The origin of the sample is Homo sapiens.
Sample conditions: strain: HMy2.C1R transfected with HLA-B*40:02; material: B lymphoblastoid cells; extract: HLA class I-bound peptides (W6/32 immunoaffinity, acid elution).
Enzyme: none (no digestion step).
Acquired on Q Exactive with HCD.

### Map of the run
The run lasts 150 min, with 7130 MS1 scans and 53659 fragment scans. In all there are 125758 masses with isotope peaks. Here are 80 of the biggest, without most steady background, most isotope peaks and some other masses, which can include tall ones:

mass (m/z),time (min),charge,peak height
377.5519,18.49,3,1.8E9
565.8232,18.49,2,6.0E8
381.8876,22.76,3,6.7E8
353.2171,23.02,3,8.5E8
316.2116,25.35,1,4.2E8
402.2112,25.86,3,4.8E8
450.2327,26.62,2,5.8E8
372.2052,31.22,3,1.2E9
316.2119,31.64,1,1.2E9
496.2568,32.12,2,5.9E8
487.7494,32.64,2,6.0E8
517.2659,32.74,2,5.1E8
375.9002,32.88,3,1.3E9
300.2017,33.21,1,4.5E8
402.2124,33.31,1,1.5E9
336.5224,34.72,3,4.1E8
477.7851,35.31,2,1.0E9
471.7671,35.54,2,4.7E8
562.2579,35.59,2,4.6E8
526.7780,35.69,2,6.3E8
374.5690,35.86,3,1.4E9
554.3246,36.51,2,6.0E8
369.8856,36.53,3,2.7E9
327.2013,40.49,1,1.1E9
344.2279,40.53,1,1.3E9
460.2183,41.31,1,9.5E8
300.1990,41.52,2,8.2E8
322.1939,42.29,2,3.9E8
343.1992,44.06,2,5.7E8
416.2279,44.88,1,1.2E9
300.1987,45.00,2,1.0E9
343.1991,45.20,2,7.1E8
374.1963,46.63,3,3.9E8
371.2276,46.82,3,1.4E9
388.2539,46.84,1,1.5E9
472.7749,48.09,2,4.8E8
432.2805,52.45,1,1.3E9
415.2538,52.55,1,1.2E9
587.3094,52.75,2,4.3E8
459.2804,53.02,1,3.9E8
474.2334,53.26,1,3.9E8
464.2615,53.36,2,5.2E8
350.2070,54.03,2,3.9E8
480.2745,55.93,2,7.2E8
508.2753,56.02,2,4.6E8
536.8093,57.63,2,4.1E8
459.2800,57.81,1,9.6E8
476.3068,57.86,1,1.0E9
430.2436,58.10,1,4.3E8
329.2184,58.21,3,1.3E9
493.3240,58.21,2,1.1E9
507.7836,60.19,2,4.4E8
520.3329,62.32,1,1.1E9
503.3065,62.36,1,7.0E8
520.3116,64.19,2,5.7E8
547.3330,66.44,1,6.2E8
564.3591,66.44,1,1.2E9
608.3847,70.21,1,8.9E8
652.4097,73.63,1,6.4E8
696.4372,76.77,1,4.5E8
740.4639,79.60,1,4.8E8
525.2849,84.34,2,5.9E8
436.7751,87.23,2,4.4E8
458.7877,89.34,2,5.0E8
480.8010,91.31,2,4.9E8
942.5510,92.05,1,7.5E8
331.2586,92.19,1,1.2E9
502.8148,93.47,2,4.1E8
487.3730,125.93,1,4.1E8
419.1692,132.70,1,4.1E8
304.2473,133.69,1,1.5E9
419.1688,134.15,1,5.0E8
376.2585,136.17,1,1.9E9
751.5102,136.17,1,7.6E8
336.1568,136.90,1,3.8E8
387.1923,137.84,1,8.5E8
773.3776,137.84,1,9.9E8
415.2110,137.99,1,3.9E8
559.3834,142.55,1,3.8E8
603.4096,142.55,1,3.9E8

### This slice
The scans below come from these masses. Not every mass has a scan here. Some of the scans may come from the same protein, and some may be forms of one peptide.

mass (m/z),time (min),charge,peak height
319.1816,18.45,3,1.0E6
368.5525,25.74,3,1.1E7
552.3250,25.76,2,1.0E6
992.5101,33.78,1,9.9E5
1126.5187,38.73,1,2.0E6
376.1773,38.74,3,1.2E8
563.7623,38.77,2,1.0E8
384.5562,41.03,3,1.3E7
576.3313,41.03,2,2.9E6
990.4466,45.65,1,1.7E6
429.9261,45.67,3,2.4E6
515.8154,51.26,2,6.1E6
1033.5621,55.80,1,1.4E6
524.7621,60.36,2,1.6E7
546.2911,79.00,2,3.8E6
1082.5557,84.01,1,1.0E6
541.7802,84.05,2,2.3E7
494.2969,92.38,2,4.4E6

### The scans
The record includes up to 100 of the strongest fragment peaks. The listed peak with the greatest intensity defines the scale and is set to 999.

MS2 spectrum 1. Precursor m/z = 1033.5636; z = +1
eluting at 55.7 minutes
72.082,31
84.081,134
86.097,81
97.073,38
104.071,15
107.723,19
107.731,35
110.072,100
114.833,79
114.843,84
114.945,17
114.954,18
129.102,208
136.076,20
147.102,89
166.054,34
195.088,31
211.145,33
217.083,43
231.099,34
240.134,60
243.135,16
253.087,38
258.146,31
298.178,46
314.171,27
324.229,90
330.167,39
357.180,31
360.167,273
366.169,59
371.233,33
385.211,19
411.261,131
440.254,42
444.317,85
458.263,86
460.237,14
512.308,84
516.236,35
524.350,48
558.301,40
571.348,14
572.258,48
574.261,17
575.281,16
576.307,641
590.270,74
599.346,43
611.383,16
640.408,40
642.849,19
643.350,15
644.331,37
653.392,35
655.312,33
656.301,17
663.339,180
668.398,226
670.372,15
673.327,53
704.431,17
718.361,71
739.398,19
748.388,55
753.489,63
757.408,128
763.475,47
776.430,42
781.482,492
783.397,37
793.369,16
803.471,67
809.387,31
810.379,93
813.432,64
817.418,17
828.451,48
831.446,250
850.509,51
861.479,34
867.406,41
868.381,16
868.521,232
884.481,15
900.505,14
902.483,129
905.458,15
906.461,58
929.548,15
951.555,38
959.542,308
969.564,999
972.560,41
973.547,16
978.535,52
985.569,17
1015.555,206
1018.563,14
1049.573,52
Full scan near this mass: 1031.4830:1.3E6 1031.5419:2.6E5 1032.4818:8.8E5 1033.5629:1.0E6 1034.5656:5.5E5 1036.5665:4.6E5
Explained peaks: 166.05 is y1 +M[Oxidation], 253.09 is y2 +S, 366.17 is y3 +L, 576.31 is y5 +PL, 663.34 is y6 +S, 776.43 is y7 +I, 905.46 is y8 +E, 258.15 is b2 +KE, 371.23 is b3 +I, 458.26 is b4 +S, 668.40 is b6 +PL, 781.48 is b7 +L, 868.52 is b8 +S, 512.31 is y5-CH4SO, 558.30 is y5-H2O, 599.35 is y6-CH4SO, 440.25 is b4-H2O, 763.48 is b7-H2O, 850.51 is b8-H2O, 640.41 is a6, 753.49 is a7, 969.56 is p-CH4SO, 1015.56 is p-H2O, 298.18 is int(ISP), 324.23 is int(PLL), 330.17 is int(EIS), 411.26 is int(ISPL), 84.08 is Imm-K-NH3, 86.10 is Imm-L/I
Possible sequences:
1. KEISPLLSM[Oxidation] - near certain

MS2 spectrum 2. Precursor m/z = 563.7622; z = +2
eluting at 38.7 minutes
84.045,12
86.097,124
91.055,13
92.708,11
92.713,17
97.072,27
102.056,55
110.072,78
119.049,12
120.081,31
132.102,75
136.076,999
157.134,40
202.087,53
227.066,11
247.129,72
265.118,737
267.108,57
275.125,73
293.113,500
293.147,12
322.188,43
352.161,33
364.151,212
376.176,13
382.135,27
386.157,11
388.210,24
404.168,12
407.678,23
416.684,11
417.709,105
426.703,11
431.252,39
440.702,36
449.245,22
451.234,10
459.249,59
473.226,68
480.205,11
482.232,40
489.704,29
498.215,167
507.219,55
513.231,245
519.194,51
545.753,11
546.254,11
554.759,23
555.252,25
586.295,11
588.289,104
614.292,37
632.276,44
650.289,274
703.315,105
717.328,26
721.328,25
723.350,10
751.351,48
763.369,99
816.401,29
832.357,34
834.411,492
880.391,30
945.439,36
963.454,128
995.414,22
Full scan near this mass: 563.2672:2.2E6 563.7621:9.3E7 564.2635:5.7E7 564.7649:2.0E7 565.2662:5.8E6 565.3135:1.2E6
Explained peaks: 132.10 is y1 +L, 247.13 is y2 +D, 376.18 is y3 +E, 513.23 is y4 +H, 650.29 is y5 +H, 763.37 is y6 +I, 834.41 is y7 +A, 417.71 is y7^2+, 963.45 is y8 +E, 482.23 is y8^2+, 293.11 is b2 +YE, 364.15 is b3 +A, 614.29 is b5 +IH, 751.35 is b6 +H, 880.39 is b7 +E, 440.70 is b7^2+, 995.41 is b8 +D, 498.22 is b8^2+, 632.28 is y5-H2O, 816.40 is y7-H2O, 945.44 is y8-H2O, 473.23 is y8-H2O^2+, 265.12 is a2, 586.30 is a5, 554.76 is p-H2O^2+, 555.25 is p-NH3^2+, 267.11 is int(HE), 275.13 is int(HH), 322.19 is int(AIH), 382.14 is int(HED), 386.16 is int(HHE-H2O), 388.21 is int(IHH), 404.17 is int(HHE), 451.23 is int(EAIH), 459.25 is int(AIHH), 519.19 is int(HHED), 84.05 is Imm-E-H2O, 86.10 is Imm-L/I, 102.06 is Imm-E, 110.07 is Imm-H, 136.08 is Imm-Y
Possible sequences:
1. YEAIHHEDL - near certain

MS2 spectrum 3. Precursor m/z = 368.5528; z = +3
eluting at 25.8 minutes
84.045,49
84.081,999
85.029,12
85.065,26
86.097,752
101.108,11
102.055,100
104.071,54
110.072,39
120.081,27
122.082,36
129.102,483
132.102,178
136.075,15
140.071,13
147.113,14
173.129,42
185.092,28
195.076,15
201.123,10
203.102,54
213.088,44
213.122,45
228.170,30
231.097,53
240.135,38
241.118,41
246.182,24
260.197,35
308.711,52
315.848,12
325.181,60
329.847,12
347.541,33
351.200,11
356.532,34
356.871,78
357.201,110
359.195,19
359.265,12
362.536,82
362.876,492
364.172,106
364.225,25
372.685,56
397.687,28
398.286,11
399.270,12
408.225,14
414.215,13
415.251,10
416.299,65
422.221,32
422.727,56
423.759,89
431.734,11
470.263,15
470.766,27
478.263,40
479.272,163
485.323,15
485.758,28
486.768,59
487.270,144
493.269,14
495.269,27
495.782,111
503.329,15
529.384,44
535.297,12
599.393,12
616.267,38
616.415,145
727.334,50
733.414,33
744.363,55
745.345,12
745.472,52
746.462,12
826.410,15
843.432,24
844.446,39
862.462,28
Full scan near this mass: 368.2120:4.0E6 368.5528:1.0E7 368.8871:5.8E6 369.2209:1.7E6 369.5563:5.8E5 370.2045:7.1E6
Explained peaks: 132.10 is y1 +I, 260.20 is y2 +K, 416.30 is y3 +R, 529.38 is y4 +L, 616.42 is y5 +S, 308.71 is y5^2+, 423.76 is y7^2+ +TE, 359.20 is b3 +KET, 844.45 is b7, 422.73 is b7^2+, 398.29 is y3-H2O, 399.27 is y3-NH3, 599.39 is y5-NH3, 364.23 is y6-H2O^2+, 415.25 is y7-NH3^2+, 479.27 is y8-H2O^2+, 240.14 is b2-H2O, 241.12 is b2-NH3, 414.22 is b7-NH3^2+, 478.26 is b8-NH3^2+, 101.11 is a1, 362.88 is p-NH3^3+, 485.32 is int(SLRK), 84.05 is Imm-E-H2O, 84.08 is Imm-K-NH3, 86.10 is Imm-L/I, 102.06 is Imm-E
Possible sequences:
1. KETESLRKI - near certain

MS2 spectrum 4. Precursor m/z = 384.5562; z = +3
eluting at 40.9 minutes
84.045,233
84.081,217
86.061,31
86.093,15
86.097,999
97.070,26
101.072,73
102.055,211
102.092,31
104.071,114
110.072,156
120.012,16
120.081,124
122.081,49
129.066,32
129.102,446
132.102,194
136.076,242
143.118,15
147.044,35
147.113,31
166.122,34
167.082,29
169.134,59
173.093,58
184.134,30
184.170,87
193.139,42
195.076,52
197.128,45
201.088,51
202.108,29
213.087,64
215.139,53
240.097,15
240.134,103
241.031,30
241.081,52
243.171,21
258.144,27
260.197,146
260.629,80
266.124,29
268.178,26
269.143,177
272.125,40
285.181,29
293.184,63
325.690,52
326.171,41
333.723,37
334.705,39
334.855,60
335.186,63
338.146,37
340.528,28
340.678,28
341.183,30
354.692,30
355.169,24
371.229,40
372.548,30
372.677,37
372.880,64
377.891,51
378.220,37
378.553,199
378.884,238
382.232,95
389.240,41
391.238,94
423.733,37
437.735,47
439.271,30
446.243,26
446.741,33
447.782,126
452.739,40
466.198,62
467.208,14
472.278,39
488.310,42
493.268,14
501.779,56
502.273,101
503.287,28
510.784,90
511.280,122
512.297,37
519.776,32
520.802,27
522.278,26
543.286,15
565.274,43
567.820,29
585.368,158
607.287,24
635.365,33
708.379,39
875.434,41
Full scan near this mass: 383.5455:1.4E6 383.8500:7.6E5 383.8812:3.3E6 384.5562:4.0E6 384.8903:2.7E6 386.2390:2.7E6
Explained peaks: 132.10 is y1 +L, 260.20 is y2 +K, 333.72 is y5^2+ +RLH, 391.24 is y6^2+ +D, 447.78 is y7^2+ +L, 512.30 is y8^2+ +E, 446.74 is b7^2+, 510.78 is b8^2+ +K, 243.17 is y2-NH3, 382.23 is y6-H2O^2+, 439.27 is y7-NH3^2+, 240.10 is b2-H2O, 241.08 is b2-NH3, 875.43 is b7-NH3, 437.74 is b7-H2O^2+, 501.78 is b8-H2O^2+, 502.27 is b8-NH3^2+, 101.07 is a1, 378.55 is p-H2O^3+, 378.88 is p-NH3^3+, 522.28 is int(DRLH), 84.05 is Imm-E-H2O, 84.08 is Imm-K-NH3, 86.10 is Imm-L/I, 102.06 is Imm-E, 110.07 is Imm-H
Possible sequences:
1. QELDRLHKL - near certain

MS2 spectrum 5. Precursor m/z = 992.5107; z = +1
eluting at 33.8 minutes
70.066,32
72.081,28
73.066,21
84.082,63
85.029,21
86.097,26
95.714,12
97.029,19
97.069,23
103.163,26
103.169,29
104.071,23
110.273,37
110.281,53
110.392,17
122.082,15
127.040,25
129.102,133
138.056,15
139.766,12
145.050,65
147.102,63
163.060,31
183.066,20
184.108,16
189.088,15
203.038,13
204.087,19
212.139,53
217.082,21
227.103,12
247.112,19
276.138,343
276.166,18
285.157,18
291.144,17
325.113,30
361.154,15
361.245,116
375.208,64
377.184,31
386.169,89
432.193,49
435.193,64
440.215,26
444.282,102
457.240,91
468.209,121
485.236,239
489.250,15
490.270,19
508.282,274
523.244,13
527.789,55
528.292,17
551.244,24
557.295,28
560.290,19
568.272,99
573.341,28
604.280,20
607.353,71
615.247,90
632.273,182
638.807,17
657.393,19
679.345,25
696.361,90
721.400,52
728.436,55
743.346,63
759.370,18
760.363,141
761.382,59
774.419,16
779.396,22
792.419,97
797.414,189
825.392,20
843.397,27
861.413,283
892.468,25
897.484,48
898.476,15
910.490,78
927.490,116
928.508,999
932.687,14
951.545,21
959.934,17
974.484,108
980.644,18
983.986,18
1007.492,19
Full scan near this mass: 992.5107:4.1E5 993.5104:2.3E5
Explained peaks: 361.25 is y3 +KTL, 508.28 is y4 +M[Oxidation], 607.35 is y5 +V, 721.40 is y6 +N, 386.17 is b4, 485.24 is b5 +V, 632.27 is b6 +M[Oxidation], 760.36 is b7 +K, 861.41 is b8 +T, 444.28 is y4-CH4SO, 490.27 is y4-H2O, 657.39 is y6-CH4SO, 728.44 is y7-CH4SO, 774.42 is y7-H2O, 468.21 is b5-NH3, 568.27 is b6-CH4SO, 615.25 is b6-NH3, 743.35 is b7-NH3, 797.41 is b8-CH4SO, 843.40 is b8-H2O, 457.24 is a5, 604.28 is a6, 928.51 is p-CH4SO, 285.16 is int(ANV), 361.15 is int(NVM[Oxidation]), 375.21 is int(VM[Oxidation]K), 377.18 is int(M[Oxidation]KT), 432.19 is int(ANVM[Oxidation]), 489.25 is int(NVM[Oxidation]K), 72.08 is Imm-V, 84.08 is Imm-K-NH3, 86.10 is Imm-L/I
Possible sequences:
1. AEANVM[Oxidation]KTL - near certain

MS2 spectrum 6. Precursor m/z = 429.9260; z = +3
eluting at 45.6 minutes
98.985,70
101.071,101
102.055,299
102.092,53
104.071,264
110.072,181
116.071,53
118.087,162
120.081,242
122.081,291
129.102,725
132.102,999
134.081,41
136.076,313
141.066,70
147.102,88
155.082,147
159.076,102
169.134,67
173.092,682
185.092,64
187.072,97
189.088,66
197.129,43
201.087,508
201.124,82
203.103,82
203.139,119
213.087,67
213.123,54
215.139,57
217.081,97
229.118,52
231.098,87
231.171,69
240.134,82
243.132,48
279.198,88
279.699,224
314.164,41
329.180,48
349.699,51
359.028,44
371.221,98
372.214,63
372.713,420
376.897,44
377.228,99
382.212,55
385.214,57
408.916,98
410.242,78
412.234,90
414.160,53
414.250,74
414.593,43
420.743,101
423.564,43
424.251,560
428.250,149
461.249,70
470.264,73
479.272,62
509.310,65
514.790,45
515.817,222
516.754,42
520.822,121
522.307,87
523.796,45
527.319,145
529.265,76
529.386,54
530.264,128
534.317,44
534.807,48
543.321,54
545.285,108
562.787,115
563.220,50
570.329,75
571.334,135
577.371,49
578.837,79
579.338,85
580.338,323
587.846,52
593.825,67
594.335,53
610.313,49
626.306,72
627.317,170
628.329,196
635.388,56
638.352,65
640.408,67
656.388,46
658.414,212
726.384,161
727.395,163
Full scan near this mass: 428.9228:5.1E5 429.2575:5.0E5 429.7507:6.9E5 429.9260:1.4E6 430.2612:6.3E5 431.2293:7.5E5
Explained peaks: 132.10 is y1 +L, 203.14 is y2 +A, 515.82 is y9^2+, 580.34 is y10^2+ +E, 543.32 is b9^2+, 578.84 is b10^2+ +A, 571.33 is y10-H2O^2+, 240.13 is b2-H2O, 534.32 is b9-H2O^2+, 534.81 is b9-NH3^2+, 570.33 is b10-NH3^2+, 424.25 is p-NH3^3+, 102.06 is Imm-E, 579.34 is b10^2+ isotope
Possible sequences:
1. KETESLRKIAL - very likely

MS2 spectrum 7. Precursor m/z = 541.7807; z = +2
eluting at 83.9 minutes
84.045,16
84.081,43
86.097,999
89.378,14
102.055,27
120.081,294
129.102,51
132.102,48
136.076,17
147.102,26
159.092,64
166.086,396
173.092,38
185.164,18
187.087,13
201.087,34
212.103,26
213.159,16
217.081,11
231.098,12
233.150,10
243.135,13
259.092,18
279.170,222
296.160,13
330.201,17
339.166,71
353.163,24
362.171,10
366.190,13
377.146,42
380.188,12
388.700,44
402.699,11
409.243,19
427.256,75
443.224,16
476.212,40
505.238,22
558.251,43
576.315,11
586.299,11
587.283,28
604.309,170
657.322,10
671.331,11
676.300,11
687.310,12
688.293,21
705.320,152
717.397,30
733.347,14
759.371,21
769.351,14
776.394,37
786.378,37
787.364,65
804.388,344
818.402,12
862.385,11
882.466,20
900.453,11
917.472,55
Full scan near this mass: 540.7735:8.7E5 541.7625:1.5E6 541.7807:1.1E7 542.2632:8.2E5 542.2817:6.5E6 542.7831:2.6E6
Explained peaks: 166.09 is y1 +F, 279.17 is y2 +I, 882.47 is y7, 201.09 is b2 +AE, 443.22 is b4 +KN, 558.25 is b5 +D, 705.32 is b6 +F, 353.16 is b6^2+, 804.39 is b7 +V, 402.70 is b7^2+, 917.47 is b8 +I, 687.31 is b6-H2O, 688.29 is b6-NH3, 786.38 is b7-H2O, 787.36 is b7-NH3, 900.45 is b8-NH3, 173.09 is a2, 776.39 is a7, 185.16 is int(VI-CO), 213.16 is int(VI), 362.17 is int(DFV), 377.15 is int(NDF), 476.21 is int(NDFV), 505.24 is int(KNDF), 84.05 is Imm-E-H2O, 84.08 is Imm-K-NH3, 86.10 is Imm-L/I, 102.06 is Imm-E, 120.08 is Imm-F
Possible sequences:
1. AEKNDFVIF - near certain

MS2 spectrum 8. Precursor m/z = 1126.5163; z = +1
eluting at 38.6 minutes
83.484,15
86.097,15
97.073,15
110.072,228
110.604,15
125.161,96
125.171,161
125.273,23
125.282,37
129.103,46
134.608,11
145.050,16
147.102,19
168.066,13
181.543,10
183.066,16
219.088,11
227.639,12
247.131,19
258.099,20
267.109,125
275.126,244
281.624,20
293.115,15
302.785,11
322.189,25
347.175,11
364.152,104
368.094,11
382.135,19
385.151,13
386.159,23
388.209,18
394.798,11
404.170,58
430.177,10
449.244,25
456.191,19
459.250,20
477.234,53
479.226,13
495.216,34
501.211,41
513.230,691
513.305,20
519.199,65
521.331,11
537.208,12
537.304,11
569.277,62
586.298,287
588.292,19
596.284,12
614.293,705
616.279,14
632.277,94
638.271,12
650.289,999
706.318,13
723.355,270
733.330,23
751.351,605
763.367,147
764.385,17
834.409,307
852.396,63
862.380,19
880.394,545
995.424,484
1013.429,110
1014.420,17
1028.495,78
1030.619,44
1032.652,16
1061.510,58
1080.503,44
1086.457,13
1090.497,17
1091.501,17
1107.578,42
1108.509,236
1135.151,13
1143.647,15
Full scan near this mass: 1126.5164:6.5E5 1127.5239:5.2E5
Same neutral mass as scan 2, in a different charge state and at about the same time. The peaks in common include scan 2's b6, b7, b8, y2, y4, y5, y6 and y7.
Explained peaks: 247.13 is y2 +DL, 513.23 is y4 +HE, 650.29 is y5 +H, 763.37 is y6 +I, 834.41 is y7 +A, 293.12 is b2 +YE, 364.15 is b3 +A, 477.23 is b4 +I, 614.29 is b5 +H, 751.35 is b6 +H, 880.39 is b7 +E, 995.42 is b8 +D, 495.22 is y4-H2O, 632.28 is y5-H2O, 596.28 is b5-H2O, 862.38 is b7-H2O, 586.30 is a5, 723.36 is a6, 852.40 is a7, 1108.51 is p-H2O, 267.11 is int(HE), 275.13 is int(HH), 322.19 is int(AIH), 382.14 is int(HED), 386.16 is int(HHE-H2O), 388.21 is int(IHH), 404.17 is int(HHE), 86.10 is Imm-L/I, 110.07 is Imm-H
Possible sequences:
1. YEAIHHEDL - near certain

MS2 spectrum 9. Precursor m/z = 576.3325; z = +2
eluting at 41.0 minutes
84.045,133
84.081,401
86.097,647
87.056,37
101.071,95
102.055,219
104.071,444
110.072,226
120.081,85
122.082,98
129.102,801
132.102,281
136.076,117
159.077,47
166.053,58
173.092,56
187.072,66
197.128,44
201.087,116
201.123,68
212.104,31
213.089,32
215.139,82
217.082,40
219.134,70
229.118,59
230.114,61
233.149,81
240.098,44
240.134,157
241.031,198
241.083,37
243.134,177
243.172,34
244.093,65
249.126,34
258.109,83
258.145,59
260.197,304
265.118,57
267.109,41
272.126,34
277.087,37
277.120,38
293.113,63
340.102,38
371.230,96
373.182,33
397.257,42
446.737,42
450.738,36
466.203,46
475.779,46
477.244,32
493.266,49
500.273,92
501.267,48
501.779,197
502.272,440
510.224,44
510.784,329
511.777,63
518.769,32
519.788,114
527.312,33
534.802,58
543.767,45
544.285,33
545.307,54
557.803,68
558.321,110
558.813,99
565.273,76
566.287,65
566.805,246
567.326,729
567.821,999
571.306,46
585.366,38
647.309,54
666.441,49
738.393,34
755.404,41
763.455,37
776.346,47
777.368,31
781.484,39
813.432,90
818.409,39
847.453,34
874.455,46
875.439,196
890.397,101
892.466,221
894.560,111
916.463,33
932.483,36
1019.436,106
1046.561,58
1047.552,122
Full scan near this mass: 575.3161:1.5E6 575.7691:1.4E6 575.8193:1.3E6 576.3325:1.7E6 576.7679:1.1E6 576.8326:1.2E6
The same neutral mass as scan 4, in a different charge state and at about the same time. Recurring here: that scan's b7^2+, b8^2+, y1 and y2.
Explained peaks: 132.10 is y1 +L, 260.20 is y2 +K, 397.26 is y3 +H, 666.44 is y5 +RL, 894.56 is y7 +LD, 258.11 is b2 +QE, 755.40 is b6, 892.47 is b7 +H, 446.74 is b7^2+, 510.78 is b8^2+ +K, 243.17 is y2-NH3, 763.46 is y6-H2O, 240.10 is b2-H2O, 241.08 is b2-NH3, 874.46 is b7-H2O, 875.44 is b7-NH3, 501.78 is b8-H2O^2+, 502.27 is b8-NH3^2+, 101.07 is a1, 230.11 is a2, 567.33 is p-H2O^2+, 567.82 is p-NH3^2+, 201.12 is int(LD-CO), 215.14 is int(EL-CO), 229.12 is int(LD), 243.13 is int(EL), 84.05 is Imm-E-H2O, 84.08 is Imm-K-NH3, 86.10 is Imm-L/I, 102.06 is Imm-E, 110.07 is Imm-H
Possible sequences:
1. QELDRLHKL - near certain

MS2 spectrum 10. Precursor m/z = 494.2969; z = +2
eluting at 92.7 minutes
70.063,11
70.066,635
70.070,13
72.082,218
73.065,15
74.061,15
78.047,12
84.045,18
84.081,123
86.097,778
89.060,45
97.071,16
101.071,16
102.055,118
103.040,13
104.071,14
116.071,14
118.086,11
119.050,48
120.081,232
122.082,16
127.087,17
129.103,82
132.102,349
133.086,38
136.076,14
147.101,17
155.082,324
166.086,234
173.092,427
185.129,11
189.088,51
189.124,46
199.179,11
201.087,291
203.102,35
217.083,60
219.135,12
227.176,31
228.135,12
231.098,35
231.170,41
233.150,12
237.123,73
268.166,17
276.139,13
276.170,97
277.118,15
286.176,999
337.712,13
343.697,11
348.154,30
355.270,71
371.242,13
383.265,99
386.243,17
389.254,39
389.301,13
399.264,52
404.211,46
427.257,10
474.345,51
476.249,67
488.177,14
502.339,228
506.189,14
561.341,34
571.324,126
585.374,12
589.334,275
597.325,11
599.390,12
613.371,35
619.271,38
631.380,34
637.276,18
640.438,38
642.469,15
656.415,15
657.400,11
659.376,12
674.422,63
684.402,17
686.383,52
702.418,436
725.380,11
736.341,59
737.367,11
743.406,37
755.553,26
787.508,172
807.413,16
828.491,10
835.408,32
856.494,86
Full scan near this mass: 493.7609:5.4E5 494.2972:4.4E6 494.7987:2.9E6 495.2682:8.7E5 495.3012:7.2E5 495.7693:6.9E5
Explained peaks: 132.10 is y1 +L, 189.12 is y2 +G, 286.18 is y3 +P, 399.26 is y4 +I, 640.44 is y6 +KL, 787.51 is y7 +F, 201.09 is b2 +AE, 348.15 is b3 +F, 476.25 is b4 +K, 589.33 is b5 +L, 702.42 is b6 +I, 856.49 is b8 +PG, 268.17 is y3-H2O, 571.32 is b5-H2O, 684.40 is b6-H2O, 173.09 is a2, 561.34 is a5, 674.42 is a6, 127.09 is int(PG-CO), 155.08 is int(PG), 199.18 is int(LI-CO), 227.18 is int(LI), 276.17 is int(FK), 277.12 is int(EF), 355.27 is int(KLI), 389.25 is int(FKL), 502.34 is int(FKLI), 70.07 is Imm-P, 84.05 is Imm-E-H2O, 84.08 is Imm-K-NH3, 86.10 is Imm-L/I, 102.06 is Imm-E, 120.08 is Imm-F
Possible sequences:
1. AEFKLIPGL - near certain

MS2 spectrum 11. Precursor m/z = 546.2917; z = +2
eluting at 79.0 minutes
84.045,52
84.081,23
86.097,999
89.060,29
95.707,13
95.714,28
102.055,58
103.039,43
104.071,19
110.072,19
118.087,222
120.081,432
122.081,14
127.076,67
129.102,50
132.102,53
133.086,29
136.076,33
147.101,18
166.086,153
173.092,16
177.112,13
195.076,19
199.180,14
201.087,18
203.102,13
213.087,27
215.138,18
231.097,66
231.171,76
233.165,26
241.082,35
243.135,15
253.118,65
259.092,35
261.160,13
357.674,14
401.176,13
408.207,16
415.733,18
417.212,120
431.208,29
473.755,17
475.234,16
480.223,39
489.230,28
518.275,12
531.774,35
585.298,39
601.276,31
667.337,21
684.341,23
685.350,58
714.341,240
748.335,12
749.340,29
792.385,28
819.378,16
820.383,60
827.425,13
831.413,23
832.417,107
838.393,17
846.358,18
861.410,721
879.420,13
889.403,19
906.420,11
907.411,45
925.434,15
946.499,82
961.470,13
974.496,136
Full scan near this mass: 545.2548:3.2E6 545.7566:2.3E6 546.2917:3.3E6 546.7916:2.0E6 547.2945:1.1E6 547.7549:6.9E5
Explained peaks: 118.09 is y1 +V, 231.17 is y2 +I, 201.09 is b2 +AE, 585.30 is b5 +RID, 714.34 is b6 +E, 357.67 is b6^2+, 861.41 is b7 +F, 431.21 is b7^2+, 974.50 is b8 +I, 173.09 is a2, 946.50 is a8, 233.17 is int(FI-CO), 261.16 is int(FI), 84.05 is Imm-E-H2O, 86.10 is Imm-L/I, 102.06 is Imm-E, 120.08 is Imm-F
Possible sequences:
1. AERIDEFIV - near certain

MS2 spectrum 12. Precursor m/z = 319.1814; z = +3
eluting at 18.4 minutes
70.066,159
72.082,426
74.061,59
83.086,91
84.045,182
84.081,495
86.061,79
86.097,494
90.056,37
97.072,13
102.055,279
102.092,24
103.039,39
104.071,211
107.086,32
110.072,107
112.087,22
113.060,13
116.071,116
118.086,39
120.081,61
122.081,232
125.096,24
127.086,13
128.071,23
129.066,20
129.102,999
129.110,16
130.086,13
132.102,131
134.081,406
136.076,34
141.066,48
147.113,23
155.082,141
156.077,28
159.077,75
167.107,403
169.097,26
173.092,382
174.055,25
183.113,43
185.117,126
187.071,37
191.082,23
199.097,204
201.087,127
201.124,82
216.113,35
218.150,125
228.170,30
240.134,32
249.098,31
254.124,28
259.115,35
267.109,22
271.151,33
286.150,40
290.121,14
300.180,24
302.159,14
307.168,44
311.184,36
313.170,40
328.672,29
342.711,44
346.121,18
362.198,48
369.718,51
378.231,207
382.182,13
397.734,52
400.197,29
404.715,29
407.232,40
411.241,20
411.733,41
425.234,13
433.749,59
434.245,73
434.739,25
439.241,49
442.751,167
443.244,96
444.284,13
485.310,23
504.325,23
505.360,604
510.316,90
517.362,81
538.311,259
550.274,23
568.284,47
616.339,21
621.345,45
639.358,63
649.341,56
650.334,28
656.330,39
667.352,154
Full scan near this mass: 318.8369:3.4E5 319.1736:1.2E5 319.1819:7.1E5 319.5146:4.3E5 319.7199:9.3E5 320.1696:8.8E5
Explained peaks: 90.06 is y1 +A, 218.15 is y2 +K, 485.31 is y5 +PAV, 378.23 is y7^2+ +NR, 442.75 is y8^2+ +E, 201.09 is b2 +AE, 568.28 is b5 +NRP, 433.75 is b8^2+ +AVK, 201.12 is y2-NH3, 369.72 is y7-NH3^2+, 550.27 is b5-H2O, 425.23 is b8-NH3^2+, 173.09 is a2, 382.18 is int(ENR-H2O), 400.20 is int(ENR), 439.24 is int(NRPA), 70.07 is Imm-P, 72.08 is Imm-V, 84.05 is Imm-E-H2O, 84.08 is Imm-K-NH3, 102.06 is Imm-E, 112.09 is Imm-R-NH3
Possible sequences:
1. AENRPAVKA - near certain

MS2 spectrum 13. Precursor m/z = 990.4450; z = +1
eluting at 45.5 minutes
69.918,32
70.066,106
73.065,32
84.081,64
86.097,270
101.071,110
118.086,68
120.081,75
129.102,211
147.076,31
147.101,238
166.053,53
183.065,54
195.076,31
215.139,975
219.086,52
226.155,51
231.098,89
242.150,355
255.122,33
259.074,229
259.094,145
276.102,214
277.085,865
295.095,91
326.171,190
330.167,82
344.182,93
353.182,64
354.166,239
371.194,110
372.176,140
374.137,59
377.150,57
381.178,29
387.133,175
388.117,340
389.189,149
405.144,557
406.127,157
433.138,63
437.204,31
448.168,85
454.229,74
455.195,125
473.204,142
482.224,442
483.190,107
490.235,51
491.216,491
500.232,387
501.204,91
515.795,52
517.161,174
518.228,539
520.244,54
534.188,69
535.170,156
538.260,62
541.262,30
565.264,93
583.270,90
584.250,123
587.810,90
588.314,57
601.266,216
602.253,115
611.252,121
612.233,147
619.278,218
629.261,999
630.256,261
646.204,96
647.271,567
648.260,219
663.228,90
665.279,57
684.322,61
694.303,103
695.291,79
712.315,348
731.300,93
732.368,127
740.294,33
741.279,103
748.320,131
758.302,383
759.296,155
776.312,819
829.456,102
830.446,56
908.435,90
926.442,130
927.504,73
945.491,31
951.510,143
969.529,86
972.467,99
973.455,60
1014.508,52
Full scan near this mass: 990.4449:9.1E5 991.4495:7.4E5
Explained peaks: 118.09 is y1 +V, 215.14 is y2 +P, 344.18 is y3 +E, 491.22 is y4 +M[Oxidation], 619.28 is y5 +Q, 732.37 is y6 +L, 259.09 is b2 +EE, 372.18 is b3 +L, 500.23 is b4 +Q, 647.27 is b5 +M[Oxidation], 776.31 is b6 +E, 326.17 is y3-H2O, 473.20 is y4-H2O, 601.27 is y5-H2O, 602.25 is y5-NH3, 482.22 is b4-H2O, 583.27 is b5-CH4SO, 629.26 is b5-H2O, 712.32 is b6-CH4SO, 758.30 is b6-H2O, 759.30 is b6-NH3, 231.10 is a2, 748.32 is a6, 926.44 is p-CH4SO, 242.15 is int(LQ), 259.07 is int(M[Oxidation]E-H2O), 276.10 is int(QM[Oxidation]), 277.09 is int(M[Oxidation]E), 353.18 is int(ELQ-H2O), 371.19 is int(ELQ), 374.14 is int(M[Oxidation]EP), 387.13 is int(QM[Oxidation]E-H2O), 405.14 is int(QM[Oxidation]E), 518.23 is int(ELQM[Oxidation]), 70.07 is Imm-P, 86.10 is Imm-L/I, 101.07 is Imm-Q
Possible sequences:
1. EELQM[Oxidation]EPV - near certain

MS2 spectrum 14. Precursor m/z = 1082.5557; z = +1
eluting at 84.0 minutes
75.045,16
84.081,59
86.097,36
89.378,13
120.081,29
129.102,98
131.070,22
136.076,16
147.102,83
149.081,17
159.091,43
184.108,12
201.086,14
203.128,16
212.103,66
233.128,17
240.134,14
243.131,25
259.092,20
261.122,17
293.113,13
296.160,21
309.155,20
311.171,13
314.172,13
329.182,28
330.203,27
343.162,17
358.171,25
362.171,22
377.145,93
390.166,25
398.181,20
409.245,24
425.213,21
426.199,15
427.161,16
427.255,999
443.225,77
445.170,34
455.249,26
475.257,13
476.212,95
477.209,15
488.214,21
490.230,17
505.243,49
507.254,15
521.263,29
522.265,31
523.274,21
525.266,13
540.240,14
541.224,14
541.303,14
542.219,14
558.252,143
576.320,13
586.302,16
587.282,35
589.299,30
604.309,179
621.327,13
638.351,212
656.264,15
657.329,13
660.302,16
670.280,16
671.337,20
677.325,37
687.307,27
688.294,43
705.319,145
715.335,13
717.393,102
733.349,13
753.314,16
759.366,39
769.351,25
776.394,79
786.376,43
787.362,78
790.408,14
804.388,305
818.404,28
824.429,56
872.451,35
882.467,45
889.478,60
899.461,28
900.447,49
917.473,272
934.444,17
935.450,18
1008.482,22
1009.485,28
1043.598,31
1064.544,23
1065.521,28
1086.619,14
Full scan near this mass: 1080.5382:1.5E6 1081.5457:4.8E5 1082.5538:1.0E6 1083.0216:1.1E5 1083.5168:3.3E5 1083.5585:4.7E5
The same neutral mass as scan 7, in a different charge state and at about the same time. Shared peaks include scan 7's b2, b4, b5, b6, b7, b8 and y7.
Explained peaks: 882.47 is y7, 201.09 is b2 +AE, 329.18 is b3 +K, 443.23 is b4 +N, 558.25 is b5 +D, 705.32 is b6 +F, 804.39 is b7 +V, 917.47 is b8 +I, 425.21 is b4-H2O, 426.20 is b4-NH3, 540.24 is b5-H2O, 541.22 is b5-NH3, 687.31 is b6-H2O, 688.29 is b6-NH3, 786.38 is b7-H2O, 787.36 is b7-NH3, 899.46 is b8-H2O, 900.45 is b8-NH3, 677.33 is a6, 776.39 is a7, 889.48 is a8, 1064.54 is p-H2O, 1065.52 is p-NH3, 358.17 is int(KND), 362.17 is int(DFV), 377.15 is int(NDF), 475.26 is int(DFVI), 476.21 is int(NDFV), 505.24 is int(KNDF), 84.08 is Imm-K-NH3, 86.10 is Imm-L/I, 120.08 is Imm-F
Possible sequences:
1. AEKNDFVIF - near certain
Probably mixed in: EEWPNPPTL, charge 1, m/z 1082.51; its peaks: 259.09 is b2, 330.20 is y3, 427.26 is y4, 445.17 is b3, 638.35 is y6, 656.26 is b5, 824.43 is y7

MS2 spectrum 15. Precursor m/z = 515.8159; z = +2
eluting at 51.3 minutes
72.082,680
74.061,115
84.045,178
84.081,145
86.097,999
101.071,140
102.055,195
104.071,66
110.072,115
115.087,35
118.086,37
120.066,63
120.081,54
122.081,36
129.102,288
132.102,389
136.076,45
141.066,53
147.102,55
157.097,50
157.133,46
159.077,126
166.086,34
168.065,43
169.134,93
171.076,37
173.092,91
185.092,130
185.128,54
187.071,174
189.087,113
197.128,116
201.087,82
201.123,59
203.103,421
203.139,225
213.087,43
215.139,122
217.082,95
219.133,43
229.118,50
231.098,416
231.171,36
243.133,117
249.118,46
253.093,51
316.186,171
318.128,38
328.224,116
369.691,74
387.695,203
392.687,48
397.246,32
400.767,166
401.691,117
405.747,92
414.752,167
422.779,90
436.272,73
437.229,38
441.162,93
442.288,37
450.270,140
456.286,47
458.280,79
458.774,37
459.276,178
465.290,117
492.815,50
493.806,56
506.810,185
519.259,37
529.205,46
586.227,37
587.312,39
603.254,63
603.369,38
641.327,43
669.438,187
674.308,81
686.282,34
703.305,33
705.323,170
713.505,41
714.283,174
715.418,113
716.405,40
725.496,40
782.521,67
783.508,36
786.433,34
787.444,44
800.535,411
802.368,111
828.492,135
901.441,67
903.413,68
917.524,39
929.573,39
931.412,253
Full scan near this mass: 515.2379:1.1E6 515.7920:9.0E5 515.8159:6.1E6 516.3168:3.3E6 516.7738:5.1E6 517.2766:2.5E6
Compared with scan 6, the neutral mass is about 257.14 Da lighter. Recurring here: that scan's y1 and y2. Moved by the same mass, divided by the ion's charge: scan 6's b9^2+ to 414.75 (b7^2+ here), b10^2+ to 450.27 (b8^2+ here).
Explained peaks: 132.10 is y1 +L, 203.14 is y2 +A, 713.51 is y6, 800.54 is y7 +S, 400.77 is y7^2+, 929.57 is y8 +E, 465.29 is y8^2+, 231.10 is b2 +TE, 318.13 is b3 +S, 587.31 is b5 +LR, 715.42 is b6 +K, 828.49 is b7 +I, 414.75 is b7^2+, 450.27 is b8^2+ +A, 185.13 is y2-H2O, 782.52 is y7-H2O, 783.51 is y7-NH3, 456.29 is y8-H2O^2+, 213.09 is b2-H2O, 405.75 is b7-H2O^2+, 74.06 is a1, 203.10 is a2, 506.81 is p-H2O^2+, 84.05 is Imm-E-H2O, 84.08 is Imm-K-NH3, 86.10 is Imm-L/I, 102.06 is Imm-E
Possible sequences:
1. TESLRKIAL - near certain

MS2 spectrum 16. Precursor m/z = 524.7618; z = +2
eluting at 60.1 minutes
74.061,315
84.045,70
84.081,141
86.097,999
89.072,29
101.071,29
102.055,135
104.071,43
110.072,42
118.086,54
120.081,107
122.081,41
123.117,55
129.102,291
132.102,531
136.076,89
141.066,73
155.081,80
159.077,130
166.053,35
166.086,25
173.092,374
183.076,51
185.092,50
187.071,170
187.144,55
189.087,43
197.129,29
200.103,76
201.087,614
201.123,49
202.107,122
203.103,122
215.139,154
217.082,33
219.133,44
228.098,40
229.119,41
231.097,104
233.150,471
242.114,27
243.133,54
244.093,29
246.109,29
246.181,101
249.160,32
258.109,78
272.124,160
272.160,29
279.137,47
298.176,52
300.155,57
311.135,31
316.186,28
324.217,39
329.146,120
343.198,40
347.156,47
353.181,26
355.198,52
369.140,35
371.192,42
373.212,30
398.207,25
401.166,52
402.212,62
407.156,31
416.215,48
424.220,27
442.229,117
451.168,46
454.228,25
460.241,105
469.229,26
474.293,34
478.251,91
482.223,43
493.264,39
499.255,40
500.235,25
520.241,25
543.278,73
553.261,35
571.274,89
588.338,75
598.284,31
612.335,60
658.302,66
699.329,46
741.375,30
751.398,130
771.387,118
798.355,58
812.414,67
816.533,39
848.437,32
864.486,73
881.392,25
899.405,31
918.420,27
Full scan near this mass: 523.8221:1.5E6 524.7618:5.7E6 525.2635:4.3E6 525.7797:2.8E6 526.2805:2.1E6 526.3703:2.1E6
Explained peaks: 132.10 is y1 +L, 233.15 is y2 +T, 478.25 is y5 +SGT, 848.44 is y9, 201.09 is b2 +AE, 272.12 is b3 +A, 401.17 is b4 +E, 571.27 is b6 +GL, 658.30 is b7 +S, 215.14 is y2-H2O, 316.19 is y3-H2O, 373.21 is y4-H2O, 460.24 is y5-H2O, 183.08 is b2-H2O, 553.26 is b6-H2O, 899.41 is b10-H2O, 173.09 is a2, 543.28 is a6, 141.07 is int(GT-H2O), 159.08 is int(GT), 185.09 is int(TT-H2O), 187.07 is int(EG), 201.12 is int(LS), 203.10 is int(TT), 228.10 is int(SGT-H2O), 246.11 is int(SGT), 258.11 is int(AEG), 300.16 is int(EGL), 347.16 is int(SGTT), 371.19 is int(AEGL), 74.06 is Imm-T, 84.05 is Imm-E-H2O, 86.10 is Imm-L/I, 102.06 is Imm-E
Possible sequences:
1. AEAEGLSGTTL - near certain

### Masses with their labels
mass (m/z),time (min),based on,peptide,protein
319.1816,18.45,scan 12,AENRPAVKA,TCIRG1
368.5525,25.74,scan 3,KETESLRKI,SCLT1
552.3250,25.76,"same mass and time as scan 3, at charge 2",KETESLRKI,SCLT1
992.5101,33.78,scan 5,AEANVM[Oxidation]KTL,HCK
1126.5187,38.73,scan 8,YEAIHHEDL,HCK
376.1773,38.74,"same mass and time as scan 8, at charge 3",YEAIHHEDL,HCK
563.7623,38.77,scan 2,YEAIHHEDL,HCK
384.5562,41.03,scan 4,QELDRLHKL,SCLT1
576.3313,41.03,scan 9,QELDRLHKL,SCLT1
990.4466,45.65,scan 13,EELQM[Oxidation]EPV,RABAC1
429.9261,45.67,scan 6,KETESLRKIAL,SCLT1
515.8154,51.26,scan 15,TESLRKIAL,SCLT1
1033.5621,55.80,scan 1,KEISPLLSM[Oxidation],TRPC4AP
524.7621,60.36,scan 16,AEAEGLSGTTL,RABAC1
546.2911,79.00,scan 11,AERIDEFIV,ZPR1
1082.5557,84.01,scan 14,AEKNDFVIF,TRPC4AP
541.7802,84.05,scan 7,AEKNDFVIF,TRPC4AP
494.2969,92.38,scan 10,AEFKLIPGL,TRPC4AP

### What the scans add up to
- Scans 1, 7, 10 and 14: 3 peptides of Short transient receptor potential channel 4-associated protein (TRPC4AP, Q8TEL6). These scans cover residues 99-107, 185-193 and 412-420 of its 797 residues.
- Scans 2, 5 and 8: 2 peptides of Tyrosine-protein kinase HCK (HCK, P08631). These scans cover residues 89-97 and 304-312 of its 526 residues.
- Scans 3, 4, 6, 9 and 15: 4 peptides of Sodium channel and clathrin linker 1 (SCLT1, Q96NL6). These scans cover residues 156-164 and 525-535 of its 688 residues.
- Scans 13 and 16: 2 peptides of Prenylated Rab acceptor protein 1 (RABAC1, Q9UI14). These scans cover residues 11-21 and 178-185 of its 185 residues.